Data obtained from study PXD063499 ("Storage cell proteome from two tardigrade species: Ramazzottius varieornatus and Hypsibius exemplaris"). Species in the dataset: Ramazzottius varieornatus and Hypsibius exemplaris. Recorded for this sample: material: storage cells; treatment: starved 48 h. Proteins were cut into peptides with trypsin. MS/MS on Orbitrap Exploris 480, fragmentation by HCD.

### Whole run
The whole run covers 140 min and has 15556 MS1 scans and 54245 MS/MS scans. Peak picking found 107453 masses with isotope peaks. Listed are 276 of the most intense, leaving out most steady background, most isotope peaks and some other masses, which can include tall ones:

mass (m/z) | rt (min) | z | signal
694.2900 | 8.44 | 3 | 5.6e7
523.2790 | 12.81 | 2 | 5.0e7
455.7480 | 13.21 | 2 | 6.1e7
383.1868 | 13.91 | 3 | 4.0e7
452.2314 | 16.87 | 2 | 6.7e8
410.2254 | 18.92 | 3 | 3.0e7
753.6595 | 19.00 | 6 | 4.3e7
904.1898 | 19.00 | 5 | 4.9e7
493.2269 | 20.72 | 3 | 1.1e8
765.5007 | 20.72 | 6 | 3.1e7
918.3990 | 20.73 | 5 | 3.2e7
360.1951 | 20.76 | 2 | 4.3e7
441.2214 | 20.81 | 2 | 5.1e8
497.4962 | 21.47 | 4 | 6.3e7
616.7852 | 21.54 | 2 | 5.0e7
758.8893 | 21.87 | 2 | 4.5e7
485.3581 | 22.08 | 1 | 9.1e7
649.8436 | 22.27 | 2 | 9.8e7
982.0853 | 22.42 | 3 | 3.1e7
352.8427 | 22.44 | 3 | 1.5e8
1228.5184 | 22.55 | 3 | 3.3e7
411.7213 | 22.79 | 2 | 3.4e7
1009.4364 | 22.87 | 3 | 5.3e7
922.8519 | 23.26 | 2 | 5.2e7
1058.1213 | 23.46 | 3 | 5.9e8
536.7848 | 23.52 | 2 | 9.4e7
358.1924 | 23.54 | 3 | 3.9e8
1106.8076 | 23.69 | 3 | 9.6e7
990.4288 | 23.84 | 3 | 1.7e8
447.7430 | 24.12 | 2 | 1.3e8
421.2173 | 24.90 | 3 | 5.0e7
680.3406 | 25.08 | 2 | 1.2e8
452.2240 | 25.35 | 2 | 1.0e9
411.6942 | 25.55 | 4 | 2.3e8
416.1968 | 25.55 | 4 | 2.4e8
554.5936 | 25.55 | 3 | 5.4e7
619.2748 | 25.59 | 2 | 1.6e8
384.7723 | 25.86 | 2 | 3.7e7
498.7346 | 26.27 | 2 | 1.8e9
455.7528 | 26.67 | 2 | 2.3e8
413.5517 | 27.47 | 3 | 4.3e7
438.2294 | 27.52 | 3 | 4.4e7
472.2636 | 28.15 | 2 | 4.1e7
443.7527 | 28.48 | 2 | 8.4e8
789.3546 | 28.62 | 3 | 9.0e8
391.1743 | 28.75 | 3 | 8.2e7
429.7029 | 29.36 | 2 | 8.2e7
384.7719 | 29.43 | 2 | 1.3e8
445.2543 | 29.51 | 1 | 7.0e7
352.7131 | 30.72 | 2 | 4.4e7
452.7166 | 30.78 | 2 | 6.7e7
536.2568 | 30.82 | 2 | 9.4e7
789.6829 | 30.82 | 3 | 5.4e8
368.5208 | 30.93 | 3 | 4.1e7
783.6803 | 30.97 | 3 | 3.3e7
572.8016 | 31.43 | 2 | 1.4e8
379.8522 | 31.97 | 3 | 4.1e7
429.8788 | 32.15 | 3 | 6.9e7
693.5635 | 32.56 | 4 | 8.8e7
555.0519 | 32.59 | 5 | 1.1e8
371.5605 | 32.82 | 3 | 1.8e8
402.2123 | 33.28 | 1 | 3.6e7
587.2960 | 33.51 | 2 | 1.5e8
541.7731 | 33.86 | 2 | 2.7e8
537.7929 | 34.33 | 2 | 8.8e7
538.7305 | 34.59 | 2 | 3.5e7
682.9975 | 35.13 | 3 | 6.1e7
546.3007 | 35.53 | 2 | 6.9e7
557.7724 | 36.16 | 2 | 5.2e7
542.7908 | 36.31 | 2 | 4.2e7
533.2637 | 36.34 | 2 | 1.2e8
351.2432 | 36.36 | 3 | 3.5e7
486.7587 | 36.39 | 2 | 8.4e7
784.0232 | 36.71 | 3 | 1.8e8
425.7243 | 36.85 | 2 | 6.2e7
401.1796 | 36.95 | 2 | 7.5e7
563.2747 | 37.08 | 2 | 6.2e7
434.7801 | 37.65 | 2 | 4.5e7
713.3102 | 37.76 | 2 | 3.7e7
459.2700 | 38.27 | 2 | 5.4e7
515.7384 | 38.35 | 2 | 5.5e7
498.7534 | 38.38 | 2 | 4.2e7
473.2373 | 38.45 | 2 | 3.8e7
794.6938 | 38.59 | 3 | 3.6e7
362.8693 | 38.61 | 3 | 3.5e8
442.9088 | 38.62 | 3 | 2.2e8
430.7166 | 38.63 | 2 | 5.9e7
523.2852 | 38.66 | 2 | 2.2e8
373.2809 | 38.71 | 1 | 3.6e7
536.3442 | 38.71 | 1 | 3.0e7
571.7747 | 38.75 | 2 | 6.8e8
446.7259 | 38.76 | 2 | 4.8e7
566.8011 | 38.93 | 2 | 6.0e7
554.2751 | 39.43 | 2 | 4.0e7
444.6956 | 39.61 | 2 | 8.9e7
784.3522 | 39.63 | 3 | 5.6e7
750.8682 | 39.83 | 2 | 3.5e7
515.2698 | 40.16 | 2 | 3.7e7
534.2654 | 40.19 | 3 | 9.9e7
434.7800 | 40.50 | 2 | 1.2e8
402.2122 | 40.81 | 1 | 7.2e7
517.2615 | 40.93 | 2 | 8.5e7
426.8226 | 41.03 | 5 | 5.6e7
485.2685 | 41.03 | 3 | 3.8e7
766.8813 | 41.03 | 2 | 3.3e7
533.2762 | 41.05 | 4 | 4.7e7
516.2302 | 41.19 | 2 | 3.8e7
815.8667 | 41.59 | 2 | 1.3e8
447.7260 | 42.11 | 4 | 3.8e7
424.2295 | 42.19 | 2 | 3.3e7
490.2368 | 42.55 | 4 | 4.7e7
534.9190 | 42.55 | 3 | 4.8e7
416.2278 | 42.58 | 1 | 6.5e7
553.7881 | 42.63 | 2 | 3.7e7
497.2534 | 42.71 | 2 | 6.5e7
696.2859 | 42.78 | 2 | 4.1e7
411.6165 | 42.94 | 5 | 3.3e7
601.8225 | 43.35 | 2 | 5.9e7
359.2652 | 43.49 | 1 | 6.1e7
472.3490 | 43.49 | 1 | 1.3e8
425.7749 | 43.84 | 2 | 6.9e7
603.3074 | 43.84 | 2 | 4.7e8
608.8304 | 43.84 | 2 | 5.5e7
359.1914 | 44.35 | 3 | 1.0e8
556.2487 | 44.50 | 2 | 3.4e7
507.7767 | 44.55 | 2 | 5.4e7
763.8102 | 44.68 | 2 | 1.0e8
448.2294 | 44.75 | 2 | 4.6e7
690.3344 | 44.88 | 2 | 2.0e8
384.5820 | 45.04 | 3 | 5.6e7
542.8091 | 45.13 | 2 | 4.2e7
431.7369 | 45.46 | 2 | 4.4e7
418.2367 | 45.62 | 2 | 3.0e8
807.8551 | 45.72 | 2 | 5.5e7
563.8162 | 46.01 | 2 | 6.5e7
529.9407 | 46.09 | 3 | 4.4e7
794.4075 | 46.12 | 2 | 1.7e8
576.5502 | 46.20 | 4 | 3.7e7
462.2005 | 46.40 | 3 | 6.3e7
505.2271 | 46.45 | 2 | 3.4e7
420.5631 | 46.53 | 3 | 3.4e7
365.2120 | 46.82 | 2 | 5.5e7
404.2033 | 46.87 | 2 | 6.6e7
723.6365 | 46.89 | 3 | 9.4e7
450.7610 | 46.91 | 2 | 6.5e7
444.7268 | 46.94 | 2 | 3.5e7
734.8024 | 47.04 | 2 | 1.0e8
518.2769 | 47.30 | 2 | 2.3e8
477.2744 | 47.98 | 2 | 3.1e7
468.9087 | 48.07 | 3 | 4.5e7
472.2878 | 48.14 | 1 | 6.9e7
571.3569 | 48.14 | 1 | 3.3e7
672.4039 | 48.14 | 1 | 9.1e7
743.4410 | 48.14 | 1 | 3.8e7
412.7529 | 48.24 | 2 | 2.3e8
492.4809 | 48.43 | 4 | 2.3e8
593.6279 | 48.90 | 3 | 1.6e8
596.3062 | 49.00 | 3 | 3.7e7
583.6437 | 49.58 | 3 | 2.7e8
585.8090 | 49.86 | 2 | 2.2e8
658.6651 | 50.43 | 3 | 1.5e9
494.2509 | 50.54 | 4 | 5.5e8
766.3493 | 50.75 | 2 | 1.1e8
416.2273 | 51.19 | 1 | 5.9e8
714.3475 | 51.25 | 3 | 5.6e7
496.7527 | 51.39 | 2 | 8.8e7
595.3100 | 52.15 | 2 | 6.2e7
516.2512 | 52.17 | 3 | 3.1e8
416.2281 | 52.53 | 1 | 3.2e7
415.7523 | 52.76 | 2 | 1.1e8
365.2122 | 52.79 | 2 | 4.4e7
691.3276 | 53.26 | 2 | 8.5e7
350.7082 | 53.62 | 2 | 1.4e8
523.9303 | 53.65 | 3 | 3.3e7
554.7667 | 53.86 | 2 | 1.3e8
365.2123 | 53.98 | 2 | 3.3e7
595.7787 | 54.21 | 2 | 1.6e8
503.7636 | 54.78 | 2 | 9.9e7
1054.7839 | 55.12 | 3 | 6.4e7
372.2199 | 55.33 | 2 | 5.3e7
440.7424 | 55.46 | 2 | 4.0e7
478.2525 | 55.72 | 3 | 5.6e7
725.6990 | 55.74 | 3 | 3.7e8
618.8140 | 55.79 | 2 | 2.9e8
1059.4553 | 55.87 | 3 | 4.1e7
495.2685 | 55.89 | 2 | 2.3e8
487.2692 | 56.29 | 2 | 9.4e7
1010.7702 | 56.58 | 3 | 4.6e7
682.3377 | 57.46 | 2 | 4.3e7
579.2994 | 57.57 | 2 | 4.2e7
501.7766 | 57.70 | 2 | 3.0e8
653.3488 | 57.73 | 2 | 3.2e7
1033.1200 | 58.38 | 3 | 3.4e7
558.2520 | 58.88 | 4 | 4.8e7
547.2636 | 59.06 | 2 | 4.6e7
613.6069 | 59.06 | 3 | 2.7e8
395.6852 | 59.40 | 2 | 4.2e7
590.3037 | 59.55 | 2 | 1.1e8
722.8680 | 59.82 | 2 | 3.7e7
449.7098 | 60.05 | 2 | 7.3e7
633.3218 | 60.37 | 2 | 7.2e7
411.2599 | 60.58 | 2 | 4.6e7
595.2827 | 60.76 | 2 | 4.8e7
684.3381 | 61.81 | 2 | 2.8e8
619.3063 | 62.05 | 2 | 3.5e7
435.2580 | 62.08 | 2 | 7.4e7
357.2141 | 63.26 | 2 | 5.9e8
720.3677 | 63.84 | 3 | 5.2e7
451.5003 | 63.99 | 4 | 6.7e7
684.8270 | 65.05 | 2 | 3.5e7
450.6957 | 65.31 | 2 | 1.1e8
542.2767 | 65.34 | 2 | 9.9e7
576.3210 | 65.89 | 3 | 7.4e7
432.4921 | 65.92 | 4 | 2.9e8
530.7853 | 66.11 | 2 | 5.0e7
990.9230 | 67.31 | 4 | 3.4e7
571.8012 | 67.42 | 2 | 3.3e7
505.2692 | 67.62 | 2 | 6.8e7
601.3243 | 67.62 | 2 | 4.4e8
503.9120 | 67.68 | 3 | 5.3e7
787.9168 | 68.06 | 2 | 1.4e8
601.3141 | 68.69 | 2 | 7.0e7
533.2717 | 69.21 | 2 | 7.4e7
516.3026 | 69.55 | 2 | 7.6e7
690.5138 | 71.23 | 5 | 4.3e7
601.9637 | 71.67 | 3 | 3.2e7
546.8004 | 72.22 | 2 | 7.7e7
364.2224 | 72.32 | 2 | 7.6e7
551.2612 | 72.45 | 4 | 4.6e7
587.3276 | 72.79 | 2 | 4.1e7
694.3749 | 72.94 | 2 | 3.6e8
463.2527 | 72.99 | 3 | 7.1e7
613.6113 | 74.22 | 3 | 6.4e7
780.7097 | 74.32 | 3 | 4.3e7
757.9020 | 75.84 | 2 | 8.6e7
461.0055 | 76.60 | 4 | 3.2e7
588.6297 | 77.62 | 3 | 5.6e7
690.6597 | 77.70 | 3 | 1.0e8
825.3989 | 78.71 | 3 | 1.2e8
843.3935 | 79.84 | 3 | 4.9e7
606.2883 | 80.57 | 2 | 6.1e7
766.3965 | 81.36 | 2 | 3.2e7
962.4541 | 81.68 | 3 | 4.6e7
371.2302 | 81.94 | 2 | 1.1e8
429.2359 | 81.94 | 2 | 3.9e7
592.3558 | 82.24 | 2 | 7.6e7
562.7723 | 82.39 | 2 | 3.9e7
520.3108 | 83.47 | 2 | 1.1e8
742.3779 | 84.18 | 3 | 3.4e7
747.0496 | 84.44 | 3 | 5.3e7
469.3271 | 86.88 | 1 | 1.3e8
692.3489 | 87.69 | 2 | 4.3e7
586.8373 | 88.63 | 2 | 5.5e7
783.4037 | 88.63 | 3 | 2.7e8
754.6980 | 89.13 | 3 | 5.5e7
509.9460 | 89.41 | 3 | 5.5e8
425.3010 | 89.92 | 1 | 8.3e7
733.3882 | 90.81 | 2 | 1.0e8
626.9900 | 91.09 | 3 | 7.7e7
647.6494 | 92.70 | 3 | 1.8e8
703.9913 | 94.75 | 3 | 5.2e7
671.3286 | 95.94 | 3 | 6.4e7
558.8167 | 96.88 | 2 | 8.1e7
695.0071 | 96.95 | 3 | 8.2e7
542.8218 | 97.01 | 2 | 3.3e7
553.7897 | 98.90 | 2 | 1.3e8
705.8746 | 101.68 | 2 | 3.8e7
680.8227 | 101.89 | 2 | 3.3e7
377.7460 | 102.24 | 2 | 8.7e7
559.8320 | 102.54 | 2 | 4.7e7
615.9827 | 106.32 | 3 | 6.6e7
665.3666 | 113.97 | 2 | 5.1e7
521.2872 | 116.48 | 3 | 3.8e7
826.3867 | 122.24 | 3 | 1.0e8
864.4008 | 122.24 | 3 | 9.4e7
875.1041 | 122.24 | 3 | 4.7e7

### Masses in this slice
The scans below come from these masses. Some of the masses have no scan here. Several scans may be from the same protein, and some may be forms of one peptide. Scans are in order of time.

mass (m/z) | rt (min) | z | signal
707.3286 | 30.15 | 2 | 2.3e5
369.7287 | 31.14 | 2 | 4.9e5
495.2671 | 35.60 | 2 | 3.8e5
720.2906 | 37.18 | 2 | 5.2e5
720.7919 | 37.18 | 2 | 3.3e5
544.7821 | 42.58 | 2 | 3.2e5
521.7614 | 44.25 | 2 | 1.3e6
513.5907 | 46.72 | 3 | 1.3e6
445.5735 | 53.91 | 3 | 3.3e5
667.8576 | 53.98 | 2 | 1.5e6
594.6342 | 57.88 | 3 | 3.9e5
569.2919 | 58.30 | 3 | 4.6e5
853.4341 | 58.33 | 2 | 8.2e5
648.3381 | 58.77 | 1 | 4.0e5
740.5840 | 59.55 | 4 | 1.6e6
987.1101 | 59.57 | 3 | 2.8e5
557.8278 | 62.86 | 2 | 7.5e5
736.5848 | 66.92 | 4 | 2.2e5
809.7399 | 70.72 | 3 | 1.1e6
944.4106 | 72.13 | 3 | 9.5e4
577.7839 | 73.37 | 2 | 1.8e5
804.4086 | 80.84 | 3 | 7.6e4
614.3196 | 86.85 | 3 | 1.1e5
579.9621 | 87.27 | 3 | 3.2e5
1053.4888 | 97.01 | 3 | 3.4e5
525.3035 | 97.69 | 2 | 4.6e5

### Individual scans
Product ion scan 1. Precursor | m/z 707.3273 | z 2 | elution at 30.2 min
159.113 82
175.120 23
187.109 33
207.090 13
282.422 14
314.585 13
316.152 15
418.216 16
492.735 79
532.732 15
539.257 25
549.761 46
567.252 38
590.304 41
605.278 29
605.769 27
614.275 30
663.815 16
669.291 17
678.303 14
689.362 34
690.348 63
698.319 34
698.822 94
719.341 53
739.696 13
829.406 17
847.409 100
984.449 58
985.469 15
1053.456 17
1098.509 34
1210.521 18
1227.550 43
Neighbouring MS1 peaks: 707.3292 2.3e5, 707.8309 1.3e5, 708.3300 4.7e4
Best hit: SVENHQETAGWR
How sure: high
Source protein: PAW domain-containing protein (RvY_12540, A0A1D1VP15)
Identified fragments:
- a2, 159.113
- y1, 175.120
- b2, 187.109
- b3, 316.152
- y3, 418.216
- y8++, 492.735
- a5, 539.257
- y9++, 549.761
- b5, 567.252
- y5, 590.304
- y10-H2O++, 605.278
- y10-NH3++, 605.769
- y10++, 614.275
- y11++, 663.815
- parent-H2O++, 698.319
- parent-NH3++, 698.822
- y6, 719.341
- y7-H2O, 829.406
- y7, 847.409
- y8, 984.449
- b10, 1053.456
- y9, 1098.509
- y10-NH3, 1210.521
- y10, 1227.550

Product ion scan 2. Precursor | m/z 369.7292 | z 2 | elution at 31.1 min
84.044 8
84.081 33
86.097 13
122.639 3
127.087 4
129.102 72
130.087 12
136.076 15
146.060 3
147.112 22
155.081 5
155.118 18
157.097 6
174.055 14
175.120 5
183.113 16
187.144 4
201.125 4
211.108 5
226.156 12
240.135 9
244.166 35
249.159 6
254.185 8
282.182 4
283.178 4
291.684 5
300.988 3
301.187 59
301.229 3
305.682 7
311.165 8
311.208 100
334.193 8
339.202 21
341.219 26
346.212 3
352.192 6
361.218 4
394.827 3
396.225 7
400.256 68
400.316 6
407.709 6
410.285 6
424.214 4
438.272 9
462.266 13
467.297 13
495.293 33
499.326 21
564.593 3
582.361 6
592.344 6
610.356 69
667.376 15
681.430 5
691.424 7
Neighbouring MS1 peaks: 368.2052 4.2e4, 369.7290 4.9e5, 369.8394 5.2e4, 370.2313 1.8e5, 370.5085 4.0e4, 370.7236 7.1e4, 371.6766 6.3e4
Best hit: KTAPPPK
How sure: medium
Source protein: SEC7 domain-containing protein (RvY_12788-1, A0A1D1VKP2), if the peptide is right
Identified fragments:
- imm. K-NH3, 84.081
- y1-H2O, 129.102
- y1-NH3, 130.087
- y1, 147.112
- y2-H2O, 226.156
- y2, 244.166
- b3-H2O, 283.178
- b3, 301.187
- y6++, 305.682
- y3, 341.219
- parent-NH3++, 361.218
- y4, 438.272
- a5, 467.297
- b5, 495.293
- b6, 592.344
- y6, 610.356

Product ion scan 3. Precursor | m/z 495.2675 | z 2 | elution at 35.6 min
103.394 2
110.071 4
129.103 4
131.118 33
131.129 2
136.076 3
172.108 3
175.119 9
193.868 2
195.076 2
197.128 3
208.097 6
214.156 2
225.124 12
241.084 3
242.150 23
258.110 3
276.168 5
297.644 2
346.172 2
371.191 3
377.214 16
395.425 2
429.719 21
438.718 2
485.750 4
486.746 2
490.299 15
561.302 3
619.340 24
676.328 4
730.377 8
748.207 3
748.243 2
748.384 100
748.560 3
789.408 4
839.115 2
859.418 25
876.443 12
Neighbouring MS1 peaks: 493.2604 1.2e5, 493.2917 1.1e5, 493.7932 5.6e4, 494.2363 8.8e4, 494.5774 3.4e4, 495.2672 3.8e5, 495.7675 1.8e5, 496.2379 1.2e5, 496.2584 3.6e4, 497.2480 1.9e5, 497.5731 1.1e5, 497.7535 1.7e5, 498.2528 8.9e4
Best hit: LQEEITTR
How sure: high
Source protein: Transmembrane protein 120A (RvY_12311-1, A0A1D1VPH7)
Identified fragments:
- y1, 175.119
- a2, 214.156
- b2-NH3, 225.124
- b2, 242.150
- QE internal, 258.110
- y2, 276.168
- b3, 371.191
- y3, 377.214
- y7-H2O++, 429.719
- y4, 490.299
- y5, 619.340
- y6-H2O, 730.377
- y6, 748.384
- y7-NH3, 859.418
- y7, 876.443

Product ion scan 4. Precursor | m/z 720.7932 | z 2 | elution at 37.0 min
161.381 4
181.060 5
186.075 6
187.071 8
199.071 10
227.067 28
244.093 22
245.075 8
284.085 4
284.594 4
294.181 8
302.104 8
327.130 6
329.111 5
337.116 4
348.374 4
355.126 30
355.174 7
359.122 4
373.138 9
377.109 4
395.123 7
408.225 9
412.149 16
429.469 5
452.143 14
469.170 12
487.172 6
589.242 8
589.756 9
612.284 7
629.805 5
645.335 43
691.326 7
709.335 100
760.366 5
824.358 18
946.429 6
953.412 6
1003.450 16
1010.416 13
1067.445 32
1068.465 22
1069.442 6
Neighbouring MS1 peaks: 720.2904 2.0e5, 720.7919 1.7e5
Best hit: EDQGGEDPGM[Oxidation]NFK isolated at M+1
How sure: fairly high
Other possibilities: EDQGGEDP[Oxidation]GMNFK isolated at M+1 - very low
The site of the modification is ambiguous.
Source protein: Uncharacterized protein (RvY_16235, A0A1D1VYP2)
Identified fragments for the leading candidate:
- GE internal, 187.071
- b2-H2O, 227.067
- DQ internal, 244.093
- b2, 245.075
- y2, 294.181
- b3-H2O, 355.126
- y6++, 355.174
- GGED internal, 359.122
- b3, 373.138
- y3, 408.225
- b4-H2O, 412.149
- b5-H2O, 469.170
- b5, 487.172
- y11-H2O++, 589.242
- y5, 612.284
- y6-CH4SO, 645.335
- y6, 709.335
- y7-CH4SO, 760.366
- y7, 824.358
- y9-CH4SO, 946.429
- y8, 953.412
- y10-CH4SO, 1003.450
- y9, 1010.416
- y10, 1067.445

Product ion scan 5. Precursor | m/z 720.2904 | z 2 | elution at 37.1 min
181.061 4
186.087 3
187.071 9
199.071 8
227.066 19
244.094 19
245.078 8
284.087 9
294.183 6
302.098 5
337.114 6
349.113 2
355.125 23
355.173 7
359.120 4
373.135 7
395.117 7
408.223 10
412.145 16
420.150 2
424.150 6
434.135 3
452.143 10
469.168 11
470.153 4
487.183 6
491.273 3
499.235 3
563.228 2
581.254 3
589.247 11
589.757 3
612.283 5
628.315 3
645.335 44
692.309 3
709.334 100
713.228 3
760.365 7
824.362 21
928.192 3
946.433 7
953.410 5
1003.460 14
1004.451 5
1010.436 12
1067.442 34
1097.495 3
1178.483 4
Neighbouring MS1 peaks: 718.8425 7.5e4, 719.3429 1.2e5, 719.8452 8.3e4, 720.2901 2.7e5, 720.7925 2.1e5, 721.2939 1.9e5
Best hit: EDQGGEDPGM[Oxidation]NFK
How sure: high
Source protein: Uncharacterized protein (RvY_16235, A0A1D1VYP2)
Identified fragments:
- QG internal, 186.087
- GE internal, 187.071
- b2-H2O, 227.066
- DQ internal, 244.094
- b2, 245.078
- GED-H2O internal, 284.087
- y2, 294.183
- GED internal, 302.098
- b3-H2O, 355.125
- y6++, 355.173
- GGED internal, 359.120
- b3, 373.135
- y3, 408.223
- b4-H2O, 412.145
- b5-H2O, 469.168
- b5-NH3, 470.153
- b5, 487.183
- PGM[Oxidation]NF internal, 563.228
- y11-H2O++, 589.247
- y5, 612.283
- y6-CH4SO, 645.335
- y6-NH3, 692.309
- y6, 709.334
- b7-H2O, 713.228
- y7-CH4SO, 760.365
- y7, 824.362
- y9-CH4SO, 946.433
- y8, 953.410
- y9, 1010.436
- y10, 1067.442
- y11-NH3, 1178.483

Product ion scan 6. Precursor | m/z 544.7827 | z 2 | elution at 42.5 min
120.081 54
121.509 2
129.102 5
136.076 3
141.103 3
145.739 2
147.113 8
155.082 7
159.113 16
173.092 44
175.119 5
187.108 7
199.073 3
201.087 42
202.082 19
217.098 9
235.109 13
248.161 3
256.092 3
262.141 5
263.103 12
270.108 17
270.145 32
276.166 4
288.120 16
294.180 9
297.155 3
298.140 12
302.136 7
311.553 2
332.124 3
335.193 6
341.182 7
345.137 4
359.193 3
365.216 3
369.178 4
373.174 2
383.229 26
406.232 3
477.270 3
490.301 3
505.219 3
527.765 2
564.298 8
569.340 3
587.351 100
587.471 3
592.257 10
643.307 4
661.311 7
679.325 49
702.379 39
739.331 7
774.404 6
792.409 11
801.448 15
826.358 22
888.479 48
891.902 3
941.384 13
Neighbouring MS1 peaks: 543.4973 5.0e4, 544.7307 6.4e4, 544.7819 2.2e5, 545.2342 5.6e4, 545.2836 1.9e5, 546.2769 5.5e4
Best hit: AESVDPTLTR
How sure: high
Source protein: Uncharacterized protein (RvY_16235, A0A1D1VYP2)
Identified fragments:
- SV-CO internal, 159.113
- a2, 173.092
- y1, 175.119
- SV internal, 187.108
- b2, 201.087
- b3-H2O, 270.108
- y2, 276.166
- b3, 288.120
- y5++, 294.180
- SVD internal, 302.136
- b4-H2O, 369.178
- y4, 490.301
- y5-H2O, 569.340
- y5, 587.351
- y6, 702.379
- y7, 801.448
- y8, 888.479

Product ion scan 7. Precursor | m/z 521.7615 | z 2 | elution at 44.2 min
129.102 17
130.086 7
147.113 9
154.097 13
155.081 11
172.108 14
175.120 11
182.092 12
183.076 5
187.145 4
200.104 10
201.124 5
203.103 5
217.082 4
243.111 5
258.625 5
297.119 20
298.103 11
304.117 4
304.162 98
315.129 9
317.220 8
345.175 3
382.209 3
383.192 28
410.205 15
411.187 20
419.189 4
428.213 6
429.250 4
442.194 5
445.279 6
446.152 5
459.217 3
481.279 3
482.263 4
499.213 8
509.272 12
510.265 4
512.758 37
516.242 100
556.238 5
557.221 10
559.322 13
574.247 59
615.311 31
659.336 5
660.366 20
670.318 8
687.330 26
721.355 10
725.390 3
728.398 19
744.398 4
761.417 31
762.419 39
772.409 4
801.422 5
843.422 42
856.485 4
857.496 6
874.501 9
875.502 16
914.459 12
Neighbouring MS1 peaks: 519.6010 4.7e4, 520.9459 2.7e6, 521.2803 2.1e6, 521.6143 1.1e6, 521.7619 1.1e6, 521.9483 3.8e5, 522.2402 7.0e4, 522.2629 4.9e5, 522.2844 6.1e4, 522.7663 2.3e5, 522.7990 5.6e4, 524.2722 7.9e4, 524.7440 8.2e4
Best hit: QADLVPDER
How sure: high
Source protein: Uncharacterized protein (RvY_16235, A0A1D1VYP2)
Identified fragments:
- a2, 172.108
- y1, 175.120
- b2-H2O, 182.092
- b2-NH3, 183.076
- b2, 200.104
- y4++, 258.625
- b3-H2O, 297.119
- b3-NH3, 298.103
- y2, 304.162
- b3, 315.129
- b4-H2O, 410.205
- b4-NH3, 411.187
- y3, 419.189
- b4, 428.213
- y4-NH3, 499.213
- b5-H2O, 509.272
- parent-H2O++, 512.758
- y4, 516.242
- y5, 615.311
- b7-H2O, 721.355
- y6, 728.398
- y7, 843.422
- y8, 914.459
Looks chimeric with: KSENDILTTNQGLK [z=3] - y1 147.113, y3 317.220, b3 345.175, y4 445.279, b4 459.217, y5 559.322, b5 574.247, y6 660.366, b6 687.330, y7 761.417, y8 874.501

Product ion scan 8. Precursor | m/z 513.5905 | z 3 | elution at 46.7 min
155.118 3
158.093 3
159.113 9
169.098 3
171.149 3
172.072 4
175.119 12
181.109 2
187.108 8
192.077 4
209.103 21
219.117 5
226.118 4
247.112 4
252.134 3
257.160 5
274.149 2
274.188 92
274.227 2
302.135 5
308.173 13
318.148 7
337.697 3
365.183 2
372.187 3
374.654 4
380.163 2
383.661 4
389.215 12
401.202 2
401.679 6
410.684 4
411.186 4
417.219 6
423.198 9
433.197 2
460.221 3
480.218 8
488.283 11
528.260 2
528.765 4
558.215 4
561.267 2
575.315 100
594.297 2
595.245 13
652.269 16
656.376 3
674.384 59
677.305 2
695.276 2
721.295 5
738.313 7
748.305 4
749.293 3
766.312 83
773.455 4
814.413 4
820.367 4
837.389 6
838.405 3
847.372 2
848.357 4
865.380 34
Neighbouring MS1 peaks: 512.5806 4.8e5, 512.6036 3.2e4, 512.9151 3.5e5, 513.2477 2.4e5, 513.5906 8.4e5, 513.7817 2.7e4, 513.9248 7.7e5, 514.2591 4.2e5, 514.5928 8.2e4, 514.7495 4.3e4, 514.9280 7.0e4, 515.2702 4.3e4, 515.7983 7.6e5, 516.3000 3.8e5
Best hit: AHVDGDGNVVSVDVR
How sure: high
Source protein: Uncharacterized protein (RvY_16235, A0A1D1VYP2)
Identified fragments:
- y1-NH3, 158.093
- VS-CO internal, 159.113
- VS-H2O internal, 169.098
- GN internal, 172.072
- y1, 175.119
- a2, 181.109
- VS internal, 187.108
- b2, 209.103
- y2-NH3, 257.160
- y2, 274.188
- SVD internal, 302.135
- b3, 308.173
- y6++, 337.697
- y3-NH3, 372.187
- b8-H2O++, 374.654
- b8++, 383.661
- y3, 389.215
- VSVD internal, 401.202
- b4, 423.198
- b9++, 433.197
- b5, 480.218
- y4, 488.283
- y5, 575.315
- b6, 595.245
- b7, 652.269
- y6-H2O, 656.376
- y6, 674.384
- a8, 738.313
- b8-H2O, 748.305
- b8, 766.312
- y7, 773.455
- a9, 837.389
- b9-H2O, 847.372
- b9-NH3, 848.357
- b9, 865.380

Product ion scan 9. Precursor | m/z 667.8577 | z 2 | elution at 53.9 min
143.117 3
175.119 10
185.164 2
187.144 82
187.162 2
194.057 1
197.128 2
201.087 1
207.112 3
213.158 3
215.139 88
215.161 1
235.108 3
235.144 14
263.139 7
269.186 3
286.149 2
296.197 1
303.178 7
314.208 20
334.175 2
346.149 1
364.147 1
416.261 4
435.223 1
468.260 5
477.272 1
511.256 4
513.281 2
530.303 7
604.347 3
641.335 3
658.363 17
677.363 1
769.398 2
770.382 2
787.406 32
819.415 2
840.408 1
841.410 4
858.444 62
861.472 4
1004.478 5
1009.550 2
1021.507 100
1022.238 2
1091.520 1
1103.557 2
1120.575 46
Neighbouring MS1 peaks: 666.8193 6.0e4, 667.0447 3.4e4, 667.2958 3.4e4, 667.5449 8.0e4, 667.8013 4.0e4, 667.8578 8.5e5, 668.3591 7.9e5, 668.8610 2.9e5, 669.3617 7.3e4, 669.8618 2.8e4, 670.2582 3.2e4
Best hit: TLVYAEQNIQR
How sure: high
Source protein: PAW domain-containing protein (RvY_12540, A0A1D1VP15)
Identified fragments:
- y1, 175.119
- LV-CO internal, 185.164
- a2, 187.144
- b2-H2O, 197.128
- AE internal, 201.087
- YA-CO internal, 207.112
- LV internal, 213.158
- b2, 215.139
- YA internal, 235.108
- VY-CO internal, 235.144
- VY internal, 263.139
- y2-NH3, 286.149
- b3-H2O, 296.197
- y2, 303.178
- b3, 314.208
- VYA internal, 334.175
- y3, 416.261
- b4, 477.272
- y8++, 511.256
- y4-NH3, 513.281
- y4, 530.303
- y5-NH3, 641.335
- y5, 658.363
- y6-H2O, 769.398
- y6-NH3, 770.382
- y6, 787.406
- y7-NH3, 841.410
- y7, 858.444
- y8-NH3, 1004.478
- y8, 1021.507
- y9-NH3, 1103.557
- y9, 1120.575

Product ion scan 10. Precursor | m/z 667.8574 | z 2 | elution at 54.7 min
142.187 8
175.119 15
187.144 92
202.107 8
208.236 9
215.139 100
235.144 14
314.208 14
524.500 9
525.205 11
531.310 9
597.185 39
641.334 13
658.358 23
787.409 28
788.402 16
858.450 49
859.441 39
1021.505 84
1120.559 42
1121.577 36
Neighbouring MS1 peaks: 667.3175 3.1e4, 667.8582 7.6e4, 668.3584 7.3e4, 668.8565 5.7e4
The same precursor as scan 9. The peaks in common include scan 9's b2, b3, y1, y5, y6, y7 and y8.
Best hit: TLVYAEQNIQR
How sure: high
Source protein: PAW domain-containing protein (RvY_12540, A0A1D1VP15)
Identified fragments:
- y1, 175.119
- a2, 187.144
- b2, 215.139
- b3, 314.208
- y5-NH3, 641.334
- y5, 658.358
- y6, 787.409
- y7, 858.450
- y8, 1021.505

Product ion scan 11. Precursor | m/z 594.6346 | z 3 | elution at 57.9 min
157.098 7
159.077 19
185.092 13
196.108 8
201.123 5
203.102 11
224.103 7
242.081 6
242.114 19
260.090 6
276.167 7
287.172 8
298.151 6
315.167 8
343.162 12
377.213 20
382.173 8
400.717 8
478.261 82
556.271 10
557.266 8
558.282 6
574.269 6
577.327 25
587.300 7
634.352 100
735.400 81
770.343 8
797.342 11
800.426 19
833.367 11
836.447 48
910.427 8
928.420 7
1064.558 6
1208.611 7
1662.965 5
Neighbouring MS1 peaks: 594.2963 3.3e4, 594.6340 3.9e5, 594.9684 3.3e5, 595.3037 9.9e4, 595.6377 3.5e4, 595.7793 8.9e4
Best hit: GTTTGGVGSDLTTGVTTTR
How sure: high
Source protein: Uncharacterized protein (RvY_16235, A0A1D1VYP2)
Identified fragments:
- GV internal, 157.098
- b2, 159.077
- TT-H2O internal, 185.092
- VT internal, 201.123
- TT internal, 203.102
- b3-H2O, 242.114
- GSD internal, 260.090
- y2, 276.167
- TGGV internal, 315.167
- b4-H2O, 343.162
- y3, 377.213
- y4, 478.261
- b7-H2O, 556.271
- y5, 577.327
- y6, 634.352
- y7, 735.400
- b10, 833.367
- y8, 836.447
- y10, 1064.558
- y12, 1208.611

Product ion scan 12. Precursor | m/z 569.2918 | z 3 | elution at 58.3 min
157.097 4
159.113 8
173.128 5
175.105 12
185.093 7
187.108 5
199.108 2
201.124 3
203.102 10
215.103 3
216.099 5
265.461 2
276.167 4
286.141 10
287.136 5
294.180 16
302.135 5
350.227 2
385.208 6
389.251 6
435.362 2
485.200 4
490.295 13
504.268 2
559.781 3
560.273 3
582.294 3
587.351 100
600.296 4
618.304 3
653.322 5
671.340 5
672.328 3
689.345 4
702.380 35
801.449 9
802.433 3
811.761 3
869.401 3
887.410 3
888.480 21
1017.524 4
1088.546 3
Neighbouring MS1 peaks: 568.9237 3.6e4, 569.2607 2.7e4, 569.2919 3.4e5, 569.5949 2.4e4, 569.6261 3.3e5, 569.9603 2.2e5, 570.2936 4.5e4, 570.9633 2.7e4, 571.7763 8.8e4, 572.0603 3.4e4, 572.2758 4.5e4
Relative to scan 6, the neutral mass is about 617.30 Da heavier. Recurring here: scan 6's y2, y4, y5, y5++, y6, y7 and y8.
Best hit: TTTVTNAESVDPTLTR
How sure: high
Source protein: Uncharacterized protein (RvY_16235, A0A1D1VYP2)
Identified fragments:
- SV-CO internal, 159.113
- TV-CO internal, 173.128
- a2, 175.105
- b2-H2O, 185.093
- SV internal, 187.108
- PT internal, 199.108
- TV internal, 201.124
- b2, 203.102
- VD internal, 215.103
- TN internal, 216.099
- y2, 276.167
- b3-H2O, 286.141
- TNA internal, 287.136
- y5++, 294.180
- SVD internal, 302.135
- b4-H2O, 385.208
- y3, 389.251
- y4, 490.295
- b5, 504.268
- y5, 587.351
- b6-H2O, 600.296
- b6, 618.304
- b7-H2O, 671.340
- b7-NH3, 672.328
- b7, 689.345
- y6, 702.380
- y7, 801.449
- b9-H2O, 887.410
- y8, 888.480
- y9, 1017.524
- y10, 1088.546

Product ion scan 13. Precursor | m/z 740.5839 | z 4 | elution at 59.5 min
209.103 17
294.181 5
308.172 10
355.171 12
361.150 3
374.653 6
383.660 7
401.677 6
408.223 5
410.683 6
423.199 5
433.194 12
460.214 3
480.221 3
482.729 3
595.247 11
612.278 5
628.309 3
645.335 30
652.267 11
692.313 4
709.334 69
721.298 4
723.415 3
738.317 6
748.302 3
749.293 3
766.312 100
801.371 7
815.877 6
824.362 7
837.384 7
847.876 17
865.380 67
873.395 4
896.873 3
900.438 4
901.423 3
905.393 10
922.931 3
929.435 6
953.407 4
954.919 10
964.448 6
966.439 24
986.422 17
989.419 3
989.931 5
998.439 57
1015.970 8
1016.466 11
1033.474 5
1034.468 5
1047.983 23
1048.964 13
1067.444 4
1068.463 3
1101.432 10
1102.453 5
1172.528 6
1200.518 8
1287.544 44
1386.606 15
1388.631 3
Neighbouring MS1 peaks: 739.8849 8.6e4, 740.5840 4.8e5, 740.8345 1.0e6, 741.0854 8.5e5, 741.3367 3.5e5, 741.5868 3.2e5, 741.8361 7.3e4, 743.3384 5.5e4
Relative to scan 5, this peptide measures about 1519.74 Da heavier. The peaks in common include scan 5's y2, y3, y5, y6, y6++, y7, y8 and y10.
Best hit: AHVDGDGNVVSVDVREDQGGEDPGM[Oxidation]NFK
How sure: high
Source protein: Uncharacterized protein (RvY_16235, A0A1D1VYP2)
Identified fragments:
- b2, 209.103
- y2, 294.181
- b3, 308.172
- y6++, 355.171
- b8-H2O++, 374.653
- b8++, 383.660
- y3, 408.223
- b4, 423.199
- b9++, 433.194
- b5, 480.221
- b10++, 482.729
- b6, 595.247
- y5, 612.278
- y6-CH4SO, 645.335
- b7, 652.267
- y6-NH3, 692.313
- y6, 709.334
- a8, 738.317
- b8-H2O, 748.302
- b8, 766.312
- y15-CH4SO++, 815.877
- y7, 824.362
- a9, 837.384
- y15++, 847.876
- b9, 865.380
- y16-CH4SO++, 873.395
- y16-NH3++, 896.873
- y16++, 905.393
- y8, 953.407
- y17++, 954.919
- b10, 964.448
- b19-H2O++, 966.439
- y18-NH3++, 989.931
- y18++, 998.439
- y19-CH4SO++, 1015.970
- y19-CH4SO++ 13C, 1016.466
- b11-H2O, 1033.474
- y19++, 1047.983
- y10, 1067.444

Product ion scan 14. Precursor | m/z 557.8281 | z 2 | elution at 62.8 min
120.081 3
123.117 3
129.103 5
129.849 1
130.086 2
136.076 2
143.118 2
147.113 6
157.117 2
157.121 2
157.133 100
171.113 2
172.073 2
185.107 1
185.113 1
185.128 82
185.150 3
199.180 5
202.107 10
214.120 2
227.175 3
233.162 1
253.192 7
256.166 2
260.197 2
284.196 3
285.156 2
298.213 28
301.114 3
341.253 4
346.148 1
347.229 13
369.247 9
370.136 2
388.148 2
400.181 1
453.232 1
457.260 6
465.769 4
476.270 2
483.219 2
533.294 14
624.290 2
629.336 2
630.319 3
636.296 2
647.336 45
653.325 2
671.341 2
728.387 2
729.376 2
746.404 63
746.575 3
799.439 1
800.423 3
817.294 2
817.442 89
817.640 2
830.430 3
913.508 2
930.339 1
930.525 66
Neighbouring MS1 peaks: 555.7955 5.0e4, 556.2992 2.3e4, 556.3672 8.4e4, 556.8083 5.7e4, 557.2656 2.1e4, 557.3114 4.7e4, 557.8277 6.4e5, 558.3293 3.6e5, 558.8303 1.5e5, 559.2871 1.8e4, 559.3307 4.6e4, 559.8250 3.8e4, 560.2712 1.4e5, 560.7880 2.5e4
Best hit: ALLAVNGESIK
How sure: high
Source protein: Uncharacterized protein (RvY_11977-1, A0A1D1VKB8)
Identified fragments:
- y1-H2O, 129.103
- y1-NH3, 130.086
- AV-CO internal, 143.118
- y1, 147.113
- a2, 157.133
- AV internal, 171.113
- NG internal, 172.073
- b2, 185.128
- LL-CO internal, 199.180
- VN internal, 214.120
- LL internal, 227.175
- y2, 260.197
- LAV internal, 284.196
- AVN internal, 285.156
- b3, 298.213
- NGE internal, 301.114
- a4, 341.253
- y3, 347.229
- b4, 369.247
- NGES internal, 388.148
- VNGE internal, 400.181
- y9++, 465.769
- y4, 476.270
- y5, 533.294
- y6, 647.336
- y7-H2O, 728.387
- y7-NH3, 729.376
- y7, 746.404
- y8, 817.442
- y9-NH3, 913.508
- y9, 930.525

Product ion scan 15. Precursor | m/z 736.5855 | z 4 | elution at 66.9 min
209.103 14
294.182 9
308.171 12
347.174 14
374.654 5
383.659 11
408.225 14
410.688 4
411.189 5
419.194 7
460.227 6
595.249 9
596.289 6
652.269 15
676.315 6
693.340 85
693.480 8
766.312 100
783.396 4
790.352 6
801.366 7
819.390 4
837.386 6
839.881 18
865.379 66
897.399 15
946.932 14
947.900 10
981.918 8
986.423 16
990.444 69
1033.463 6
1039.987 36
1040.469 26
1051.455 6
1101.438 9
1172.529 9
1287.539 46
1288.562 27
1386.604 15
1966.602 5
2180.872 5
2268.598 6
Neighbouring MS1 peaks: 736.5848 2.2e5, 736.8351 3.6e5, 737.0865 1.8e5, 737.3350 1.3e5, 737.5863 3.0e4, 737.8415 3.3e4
Relative to scan 13, this peptide measures about 15.99 Da lighter. The peaks in common include scan 13's b3, b6, b7, b8, b8++, b9, y2 and y3. Moved by the same mass, divided by the ion's charge: that scan's y5 to 596.289, y6 to 693.340, y6++ to 347.174, y10 to 1051.455, y15++ to 839.881.
Best hit: AHVDGDGNVVSVDVREDQGGEDPGMNFK
How sure: high
Source protein: Uncharacterized protein (RvY_16235, A0A1D1VYP2)
Identified fragments:
- b2, 209.103
- y2, 294.182
- b3, 308.171
- y6++, 347.174
- b8-H2O++, 374.654
- b8++, 383.659
- y3, 408.225
- b6, 595.249
- y5, 596.289
- b7, 652.269
- y6-NH3, 676.315
- y6, 693.340
- b8, 766.312
- y14++, 790.352
- a9, 837.386
- y15++, 839.881
- b9, 865.379
- y16++, 897.399
- y18++, 990.444
- b11-H2O, 1033.463
- y19++, 1039.987
- y10, 1051.455

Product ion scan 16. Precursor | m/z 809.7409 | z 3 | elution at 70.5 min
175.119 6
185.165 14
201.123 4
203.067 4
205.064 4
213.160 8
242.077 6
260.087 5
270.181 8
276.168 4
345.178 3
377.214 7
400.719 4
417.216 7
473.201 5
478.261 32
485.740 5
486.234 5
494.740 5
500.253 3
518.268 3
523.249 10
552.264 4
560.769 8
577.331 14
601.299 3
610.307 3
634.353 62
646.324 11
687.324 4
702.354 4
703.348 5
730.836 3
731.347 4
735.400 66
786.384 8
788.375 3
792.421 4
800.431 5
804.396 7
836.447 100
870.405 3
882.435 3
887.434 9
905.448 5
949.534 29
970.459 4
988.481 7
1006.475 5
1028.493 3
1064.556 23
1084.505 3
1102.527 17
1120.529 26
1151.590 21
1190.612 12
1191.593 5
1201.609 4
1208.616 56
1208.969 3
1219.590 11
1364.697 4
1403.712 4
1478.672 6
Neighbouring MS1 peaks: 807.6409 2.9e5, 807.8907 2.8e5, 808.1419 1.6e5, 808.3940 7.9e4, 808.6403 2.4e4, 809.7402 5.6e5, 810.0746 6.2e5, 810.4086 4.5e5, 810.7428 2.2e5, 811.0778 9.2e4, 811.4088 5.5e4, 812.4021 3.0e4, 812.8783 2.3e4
Compared with scan 11, this peptide measures about 645.32 Da heavier. The peaks in common include that scan's y3, y4, y5, y6, y7, y8, y10 and y12. Moved by the same mass: that scan's b2 to 804.396 (b8 here), b10 to 1478.672 (b16 here).
Best hit: VLGM[Oxidation]TQGTTTGGVGSDLTTGVTTTR
How sure: high
Source protein: Uncharacterized protein (RvY_16235, A0A1D1VYP2)
Identified fragments:
- y1, 175.119
- a2, 185.165
- VT internal, 201.123
- SD internal, 203.067
- GM[Oxidation] internal, 205.064
- b2, 213.160
- GSD-H2O internal, 242.077
- GSD internal, 260.087
- b3, 270.181
- y2, 276.168
- y3, 377.214
- b4, 417.216
- y4, 478.261
- b5-H2O, 500.253
- b5, 518.268
- y5, 577.331
- y6, 634.353
- b6, 646.324
- y15-H2O++, 702.354
- b7, 703.348
- y7, 735.400
- b8-H2O, 786.384
- b8, 804.396
- y8, 836.447
- y19-H2O++, 882.435
- b9-H2O, 887.434
- b9, 905.448
- y9, 949.534
- b10-H2O, 988.481
- b10, 1006.475
- y10, 1064.556
- b12-H2O, 1102.527
- b12, 1120.529
- y11, 1151.590
- y12-H2O, 1190.612
- y12-NH3, 1191.593
- y12, 1208.616
- b13, 1219.590
- y14, 1364.697
- y15-H2O, 1403.712
- b16, 1478.672

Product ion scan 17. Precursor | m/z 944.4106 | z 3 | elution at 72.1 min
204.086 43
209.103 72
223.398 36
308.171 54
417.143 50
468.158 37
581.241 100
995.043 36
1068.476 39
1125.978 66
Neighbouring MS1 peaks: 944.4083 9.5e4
Best hit: AHVDGDGNVVSVDVREDQGGEDPGM[Oxidation]NF
How sure: low
Other possibilities: AHVDGDGNVVSVDVREDQGGEDP[Oxidation]GMNF - very low
The site of the modification is ambiguous.
Source protein: Uncharacterized protein (RvY_16235, A0A1D1VYP2), if the peptide is right
Identified fragments for the leading candidate:
- b2, 209.103
- b3, 308.171
- DPGM[Oxidation] internal, 417.143
- y5, 581.241
- b21++, 1068.476
- b22++, 1125.978

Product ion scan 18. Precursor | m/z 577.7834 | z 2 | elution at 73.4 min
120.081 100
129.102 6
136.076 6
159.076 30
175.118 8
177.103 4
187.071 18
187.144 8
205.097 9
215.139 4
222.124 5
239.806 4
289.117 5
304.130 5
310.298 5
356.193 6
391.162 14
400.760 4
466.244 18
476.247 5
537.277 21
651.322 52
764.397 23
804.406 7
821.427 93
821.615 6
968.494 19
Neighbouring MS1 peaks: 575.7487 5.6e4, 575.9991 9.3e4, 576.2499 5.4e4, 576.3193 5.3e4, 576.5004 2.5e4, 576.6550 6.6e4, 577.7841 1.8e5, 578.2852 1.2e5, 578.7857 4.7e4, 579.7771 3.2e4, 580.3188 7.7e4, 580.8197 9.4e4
Best hit: DAFGLNAYQR
How sure: high
Source protein: Uncharacterized protein (RvY_11977-1, A0A1D1VKB8)
Identified fragments:
- imm. F, 120.081
- imm. Y, 136.076
- a2, 159.076
- y1, 175.118
- FG-CO internal, 177.103
- b2, 187.071
- FG internal, 205.097
- GLNA internal, 356.193
- b4, 391.162
- y3, 466.244
- y4, 537.277
- y5, 651.322
- y6, 764.397
- y7-NH3, 804.406
- y7, 821.427
- y8, 968.494

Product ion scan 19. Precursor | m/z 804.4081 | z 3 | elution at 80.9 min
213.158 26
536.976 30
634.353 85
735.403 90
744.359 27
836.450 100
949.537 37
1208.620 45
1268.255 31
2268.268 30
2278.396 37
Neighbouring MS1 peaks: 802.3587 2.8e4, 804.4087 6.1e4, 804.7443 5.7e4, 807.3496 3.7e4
Compared with scan 16, the neutral mass is about 16.00 Da lighter. Recurring here: scan 16's b2, y6, y7, y8, y9 and y12.
Best hit: VLGMTQGTTTGGVGSDLTTGVTTTR
How sure: fairly high
Source protein: Uncharacterized protein (RvY_16235, A0A1D1VYP2)
Identified fragments:
- b2, 213.158
- y6, 634.353
- y7, 735.403
- y8, 836.450
- y9, 949.537
- y12, 1208.620

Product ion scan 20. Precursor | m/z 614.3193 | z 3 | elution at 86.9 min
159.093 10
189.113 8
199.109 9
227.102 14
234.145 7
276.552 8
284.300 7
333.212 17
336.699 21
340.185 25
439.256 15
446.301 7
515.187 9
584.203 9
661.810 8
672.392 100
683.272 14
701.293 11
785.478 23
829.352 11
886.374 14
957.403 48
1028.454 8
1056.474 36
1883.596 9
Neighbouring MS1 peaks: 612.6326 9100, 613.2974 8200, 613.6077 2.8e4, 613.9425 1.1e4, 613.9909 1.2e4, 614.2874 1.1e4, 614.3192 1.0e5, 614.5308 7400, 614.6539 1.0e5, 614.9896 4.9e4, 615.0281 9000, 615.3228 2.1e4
Best hit: no confident match

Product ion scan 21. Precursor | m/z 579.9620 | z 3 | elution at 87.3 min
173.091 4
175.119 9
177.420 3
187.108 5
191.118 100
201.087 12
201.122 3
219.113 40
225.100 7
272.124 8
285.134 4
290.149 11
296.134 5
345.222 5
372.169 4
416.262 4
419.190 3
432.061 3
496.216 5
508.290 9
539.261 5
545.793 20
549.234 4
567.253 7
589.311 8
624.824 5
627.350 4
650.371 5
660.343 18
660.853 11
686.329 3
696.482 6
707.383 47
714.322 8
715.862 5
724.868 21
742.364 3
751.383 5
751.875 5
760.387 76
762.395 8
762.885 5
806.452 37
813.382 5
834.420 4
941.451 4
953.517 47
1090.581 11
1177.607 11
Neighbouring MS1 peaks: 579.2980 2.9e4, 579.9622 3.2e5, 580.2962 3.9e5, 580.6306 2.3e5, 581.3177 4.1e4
Best hit: AFAEAASHFVGAAYGLR
How sure: high
Source protein: Uncharacterized protein (RvY_11977-1, A0A1D1VKB8)
Identified fragments:
- AE-CO internal, 173.091
- y1, 175.119
- a2, 191.118
- AE internal, 201.087
- b2, 219.113
- SH internal, 225.100
- AEA internal, 272.124
- HF internal, 285.134
- b3, 290.149
- ASH internal, 296.134
- y3, 345.222
- SHF internal, 372.169
- b4, 419.190
- y4, 508.290
- y10++, 545.793
- y11++, 589.311
- y12++, 624.824
- y6, 650.371
- y13++, 660.343
- y7, 707.383
- y14-H2O++, 715.862
- y14++, 724.868
- y15-H2O++, 751.383
- y15-NH3++, 751.875
- y15++, 760.387
- y8, 806.452
- y9, 953.517
- y10, 1090.581
- y11, 1177.607

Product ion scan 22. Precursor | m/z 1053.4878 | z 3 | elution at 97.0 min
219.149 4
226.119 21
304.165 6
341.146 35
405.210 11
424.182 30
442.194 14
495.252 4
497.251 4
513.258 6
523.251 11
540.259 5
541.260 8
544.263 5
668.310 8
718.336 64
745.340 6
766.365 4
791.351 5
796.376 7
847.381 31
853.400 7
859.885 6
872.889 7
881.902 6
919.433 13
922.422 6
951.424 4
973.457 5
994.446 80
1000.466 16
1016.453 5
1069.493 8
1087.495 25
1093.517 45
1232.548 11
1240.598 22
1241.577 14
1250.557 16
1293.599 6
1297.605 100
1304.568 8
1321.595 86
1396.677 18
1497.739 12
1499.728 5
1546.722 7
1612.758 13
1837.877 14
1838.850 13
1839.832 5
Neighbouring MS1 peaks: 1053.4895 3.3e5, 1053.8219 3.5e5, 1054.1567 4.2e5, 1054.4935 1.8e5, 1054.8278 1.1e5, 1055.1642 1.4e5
Best hit: AYPHAQQGFSYAPQDTVGFVFEPTDTER
How sure: high
Source protein: PAW domain-containing protein (RvY_12540, A0A1D1VP15)
Identified fragments:
- PQ internal, 226.119
- y2, 304.165
- PQD internal, 341.146
- y3, 405.210
- PQDT internal, 442.194
- b5, 540.259
- PQDTV internal, 541.260
- b6, 668.310
- y6, 718.336
- b7, 796.376
- y7, 847.381
- b8, 853.400
- b16-H2O++, 872.889
- b16++, 881.902
- y16++, 919.433
- b17-H2O++, 922.422
- b18-NH3++, 951.424
- y8, 994.446
- b9, 1000.466
- b10-H2O, 1069.493
- b10, 1087.495
- y9, 1093.517
- b11-H2O, 1232.548
- y10, 1240.598
- b11, 1250.557
- a12, 1293.599
- y11, 1297.605
- b12-NH3, 1304.568
- b12, 1321.595
- y12, 1396.677
- y13, 1497.739
- b14, 1546.722
- y14, 1612.758
- y16, 1837.877

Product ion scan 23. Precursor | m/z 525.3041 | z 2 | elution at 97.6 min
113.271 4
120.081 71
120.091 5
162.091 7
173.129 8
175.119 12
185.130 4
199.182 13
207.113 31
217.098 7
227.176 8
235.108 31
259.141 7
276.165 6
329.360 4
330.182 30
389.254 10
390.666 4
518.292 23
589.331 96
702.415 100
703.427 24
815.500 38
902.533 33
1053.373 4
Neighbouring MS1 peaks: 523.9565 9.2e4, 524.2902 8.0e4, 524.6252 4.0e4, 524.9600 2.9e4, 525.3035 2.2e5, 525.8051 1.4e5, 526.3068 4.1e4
Best hit: FSIIAELTR
How sure: high
Source protein: PAW domain-containing protein (RvY_12540, A0A1D1VP15)
Identified fragments:
- imm. F, 120.081
- y1, 175.119
- IA internal, 185.130
- II-CO internal, 199.182
- a2, 207.113
- b2-H2O, 217.098
- II internal, 227.176
- b2, 235.108
- y2-NH3, 259.141
- y2, 276.165
- b3-H2O, 330.182
- y3, 389.254
- y4, 518.292
- y5, 589.331
- y6, 702.415
- y7, 815.500
- y8, 902.533

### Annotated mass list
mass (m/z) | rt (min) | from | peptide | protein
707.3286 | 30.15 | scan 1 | SVENHQETAGWR | PAW domain-containing protein (A0A1D1VP15)
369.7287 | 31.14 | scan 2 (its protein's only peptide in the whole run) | KTAPPPK (uncertain) | SEC7 domain-containing protein (A0A1D1VKP2), if the peptide is right (rests on one peptide)
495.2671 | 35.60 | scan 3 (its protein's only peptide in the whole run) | LQEEITTR | Transmembrane protein 120A (A0A1D1VPH7) (rests on one peptide)
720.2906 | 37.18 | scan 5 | EDQGGEDPGM[Oxidation]NFK | Uncharacterized protein (A0A1D1VYP2)
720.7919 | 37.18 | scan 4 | EDQGGEDPGM[Oxidation]NFK isolated at M+1 (site uncertain) | Uncharacterized protein (A0A1D1VYP2)
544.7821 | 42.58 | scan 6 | AESVDPTLTR | Uncharacterized protein (A0A1D1VYP2)
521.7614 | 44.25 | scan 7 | QADLVPDER | Uncharacterized protein (A0A1D1VYP2)
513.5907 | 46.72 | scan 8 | AHVDGDGNVVSVDVR | Uncharacterized protein (A0A1D1VYP2)
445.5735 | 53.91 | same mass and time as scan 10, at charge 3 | TLVYAEQNIQR | PAW domain-containing protein (A0A1D1VP15)
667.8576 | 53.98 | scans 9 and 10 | TLVYAEQNIQR | PAW domain-containing protein (A0A1D1VP15)
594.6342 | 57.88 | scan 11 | GTTTGGVGSDLTTGVTTTR | Uncharacterized protein (A0A1D1VYP2)
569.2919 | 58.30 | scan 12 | TTTVTNAESVDPTLTR | Uncharacterized protein (A0A1D1VYP2)
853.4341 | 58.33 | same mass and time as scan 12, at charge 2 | TTTVTNAESVDPTLTR | Uncharacterized protein (A0A1D1VYP2)
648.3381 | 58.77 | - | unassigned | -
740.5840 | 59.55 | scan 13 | AHVDGDGNVVSVDVREDQGGEDPGM[Oxidation]NFK | Uncharacterized protein (A0A1D1VYP2)
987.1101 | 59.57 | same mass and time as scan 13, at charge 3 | AHVDGDGNVVSVDVREDQGGEDPGM[Oxidation]NFK | Uncharacterized protein (A0A1D1VYP2)
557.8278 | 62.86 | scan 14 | ALLAVNGESIK | Uncharacterized protein (A0A1D1VKB8)
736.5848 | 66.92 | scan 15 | AHVDGDGNVVSVDVREDQGGEDPGMNFK | Uncharacterized protein (A0A1D1VYP2)
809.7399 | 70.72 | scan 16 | VLGM[Oxidation]TQGTTTGGVGSDLTTGVTTTR | Uncharacterized protein (A0A1D1VYP2)
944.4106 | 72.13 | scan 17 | AHVDGDGNVVSVDVREDQGGEDPGM[Oxidation]NF (only a guess) | Uncharacterized protein (A0A1D1VYP2), if the peptide is right
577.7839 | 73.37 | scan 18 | DAFGLNAYQR | Uncharacterized protein (A0A1D1VKB8)
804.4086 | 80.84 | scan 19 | VLGMTQGTTTGGVGSDLTTGVTTTR | Uncharacterized protein (A0A1D1VYP2)
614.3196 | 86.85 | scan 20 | unassigned | -
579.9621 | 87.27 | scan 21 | AFAEAASHFVGAAYGLR | Uncharacterized protein (A0A1D1VKB8)
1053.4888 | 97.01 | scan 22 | AYPHAQQGFSYAPQDTVGFVFEPTDTER | PAW domain-containing protein (A0A1D1VP15)
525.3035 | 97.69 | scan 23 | FSIIAELTR | PAW domain-containing protein (A0A1D1VP15)

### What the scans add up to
- Scans 1, 9, 10, 22 and 23: 4 peptides of PAW domain-containing protein (RvY_12540, A0A1D1VP15). These scans cover residues 90-117, 136-158 and 242-250 of its 288 residues.
- Scans 4, 5, 6, 7, 8, 11, 12, 13, 15, 16 and 19: 8 peptides of Uncharacterized protein (RvY_16235, A0A1D1VYP2). These scans cover residues 53-80 and 84-133 of its 136 residues. Scan 17 may belong here too.
- Scans 14, 18 and 21: 3 peptides of Uncharacterized protein (RvY_11977-1, A0A1D1VKB8). These scans cover residues 102-118, 132-142 and 248-257 of its 265 residues.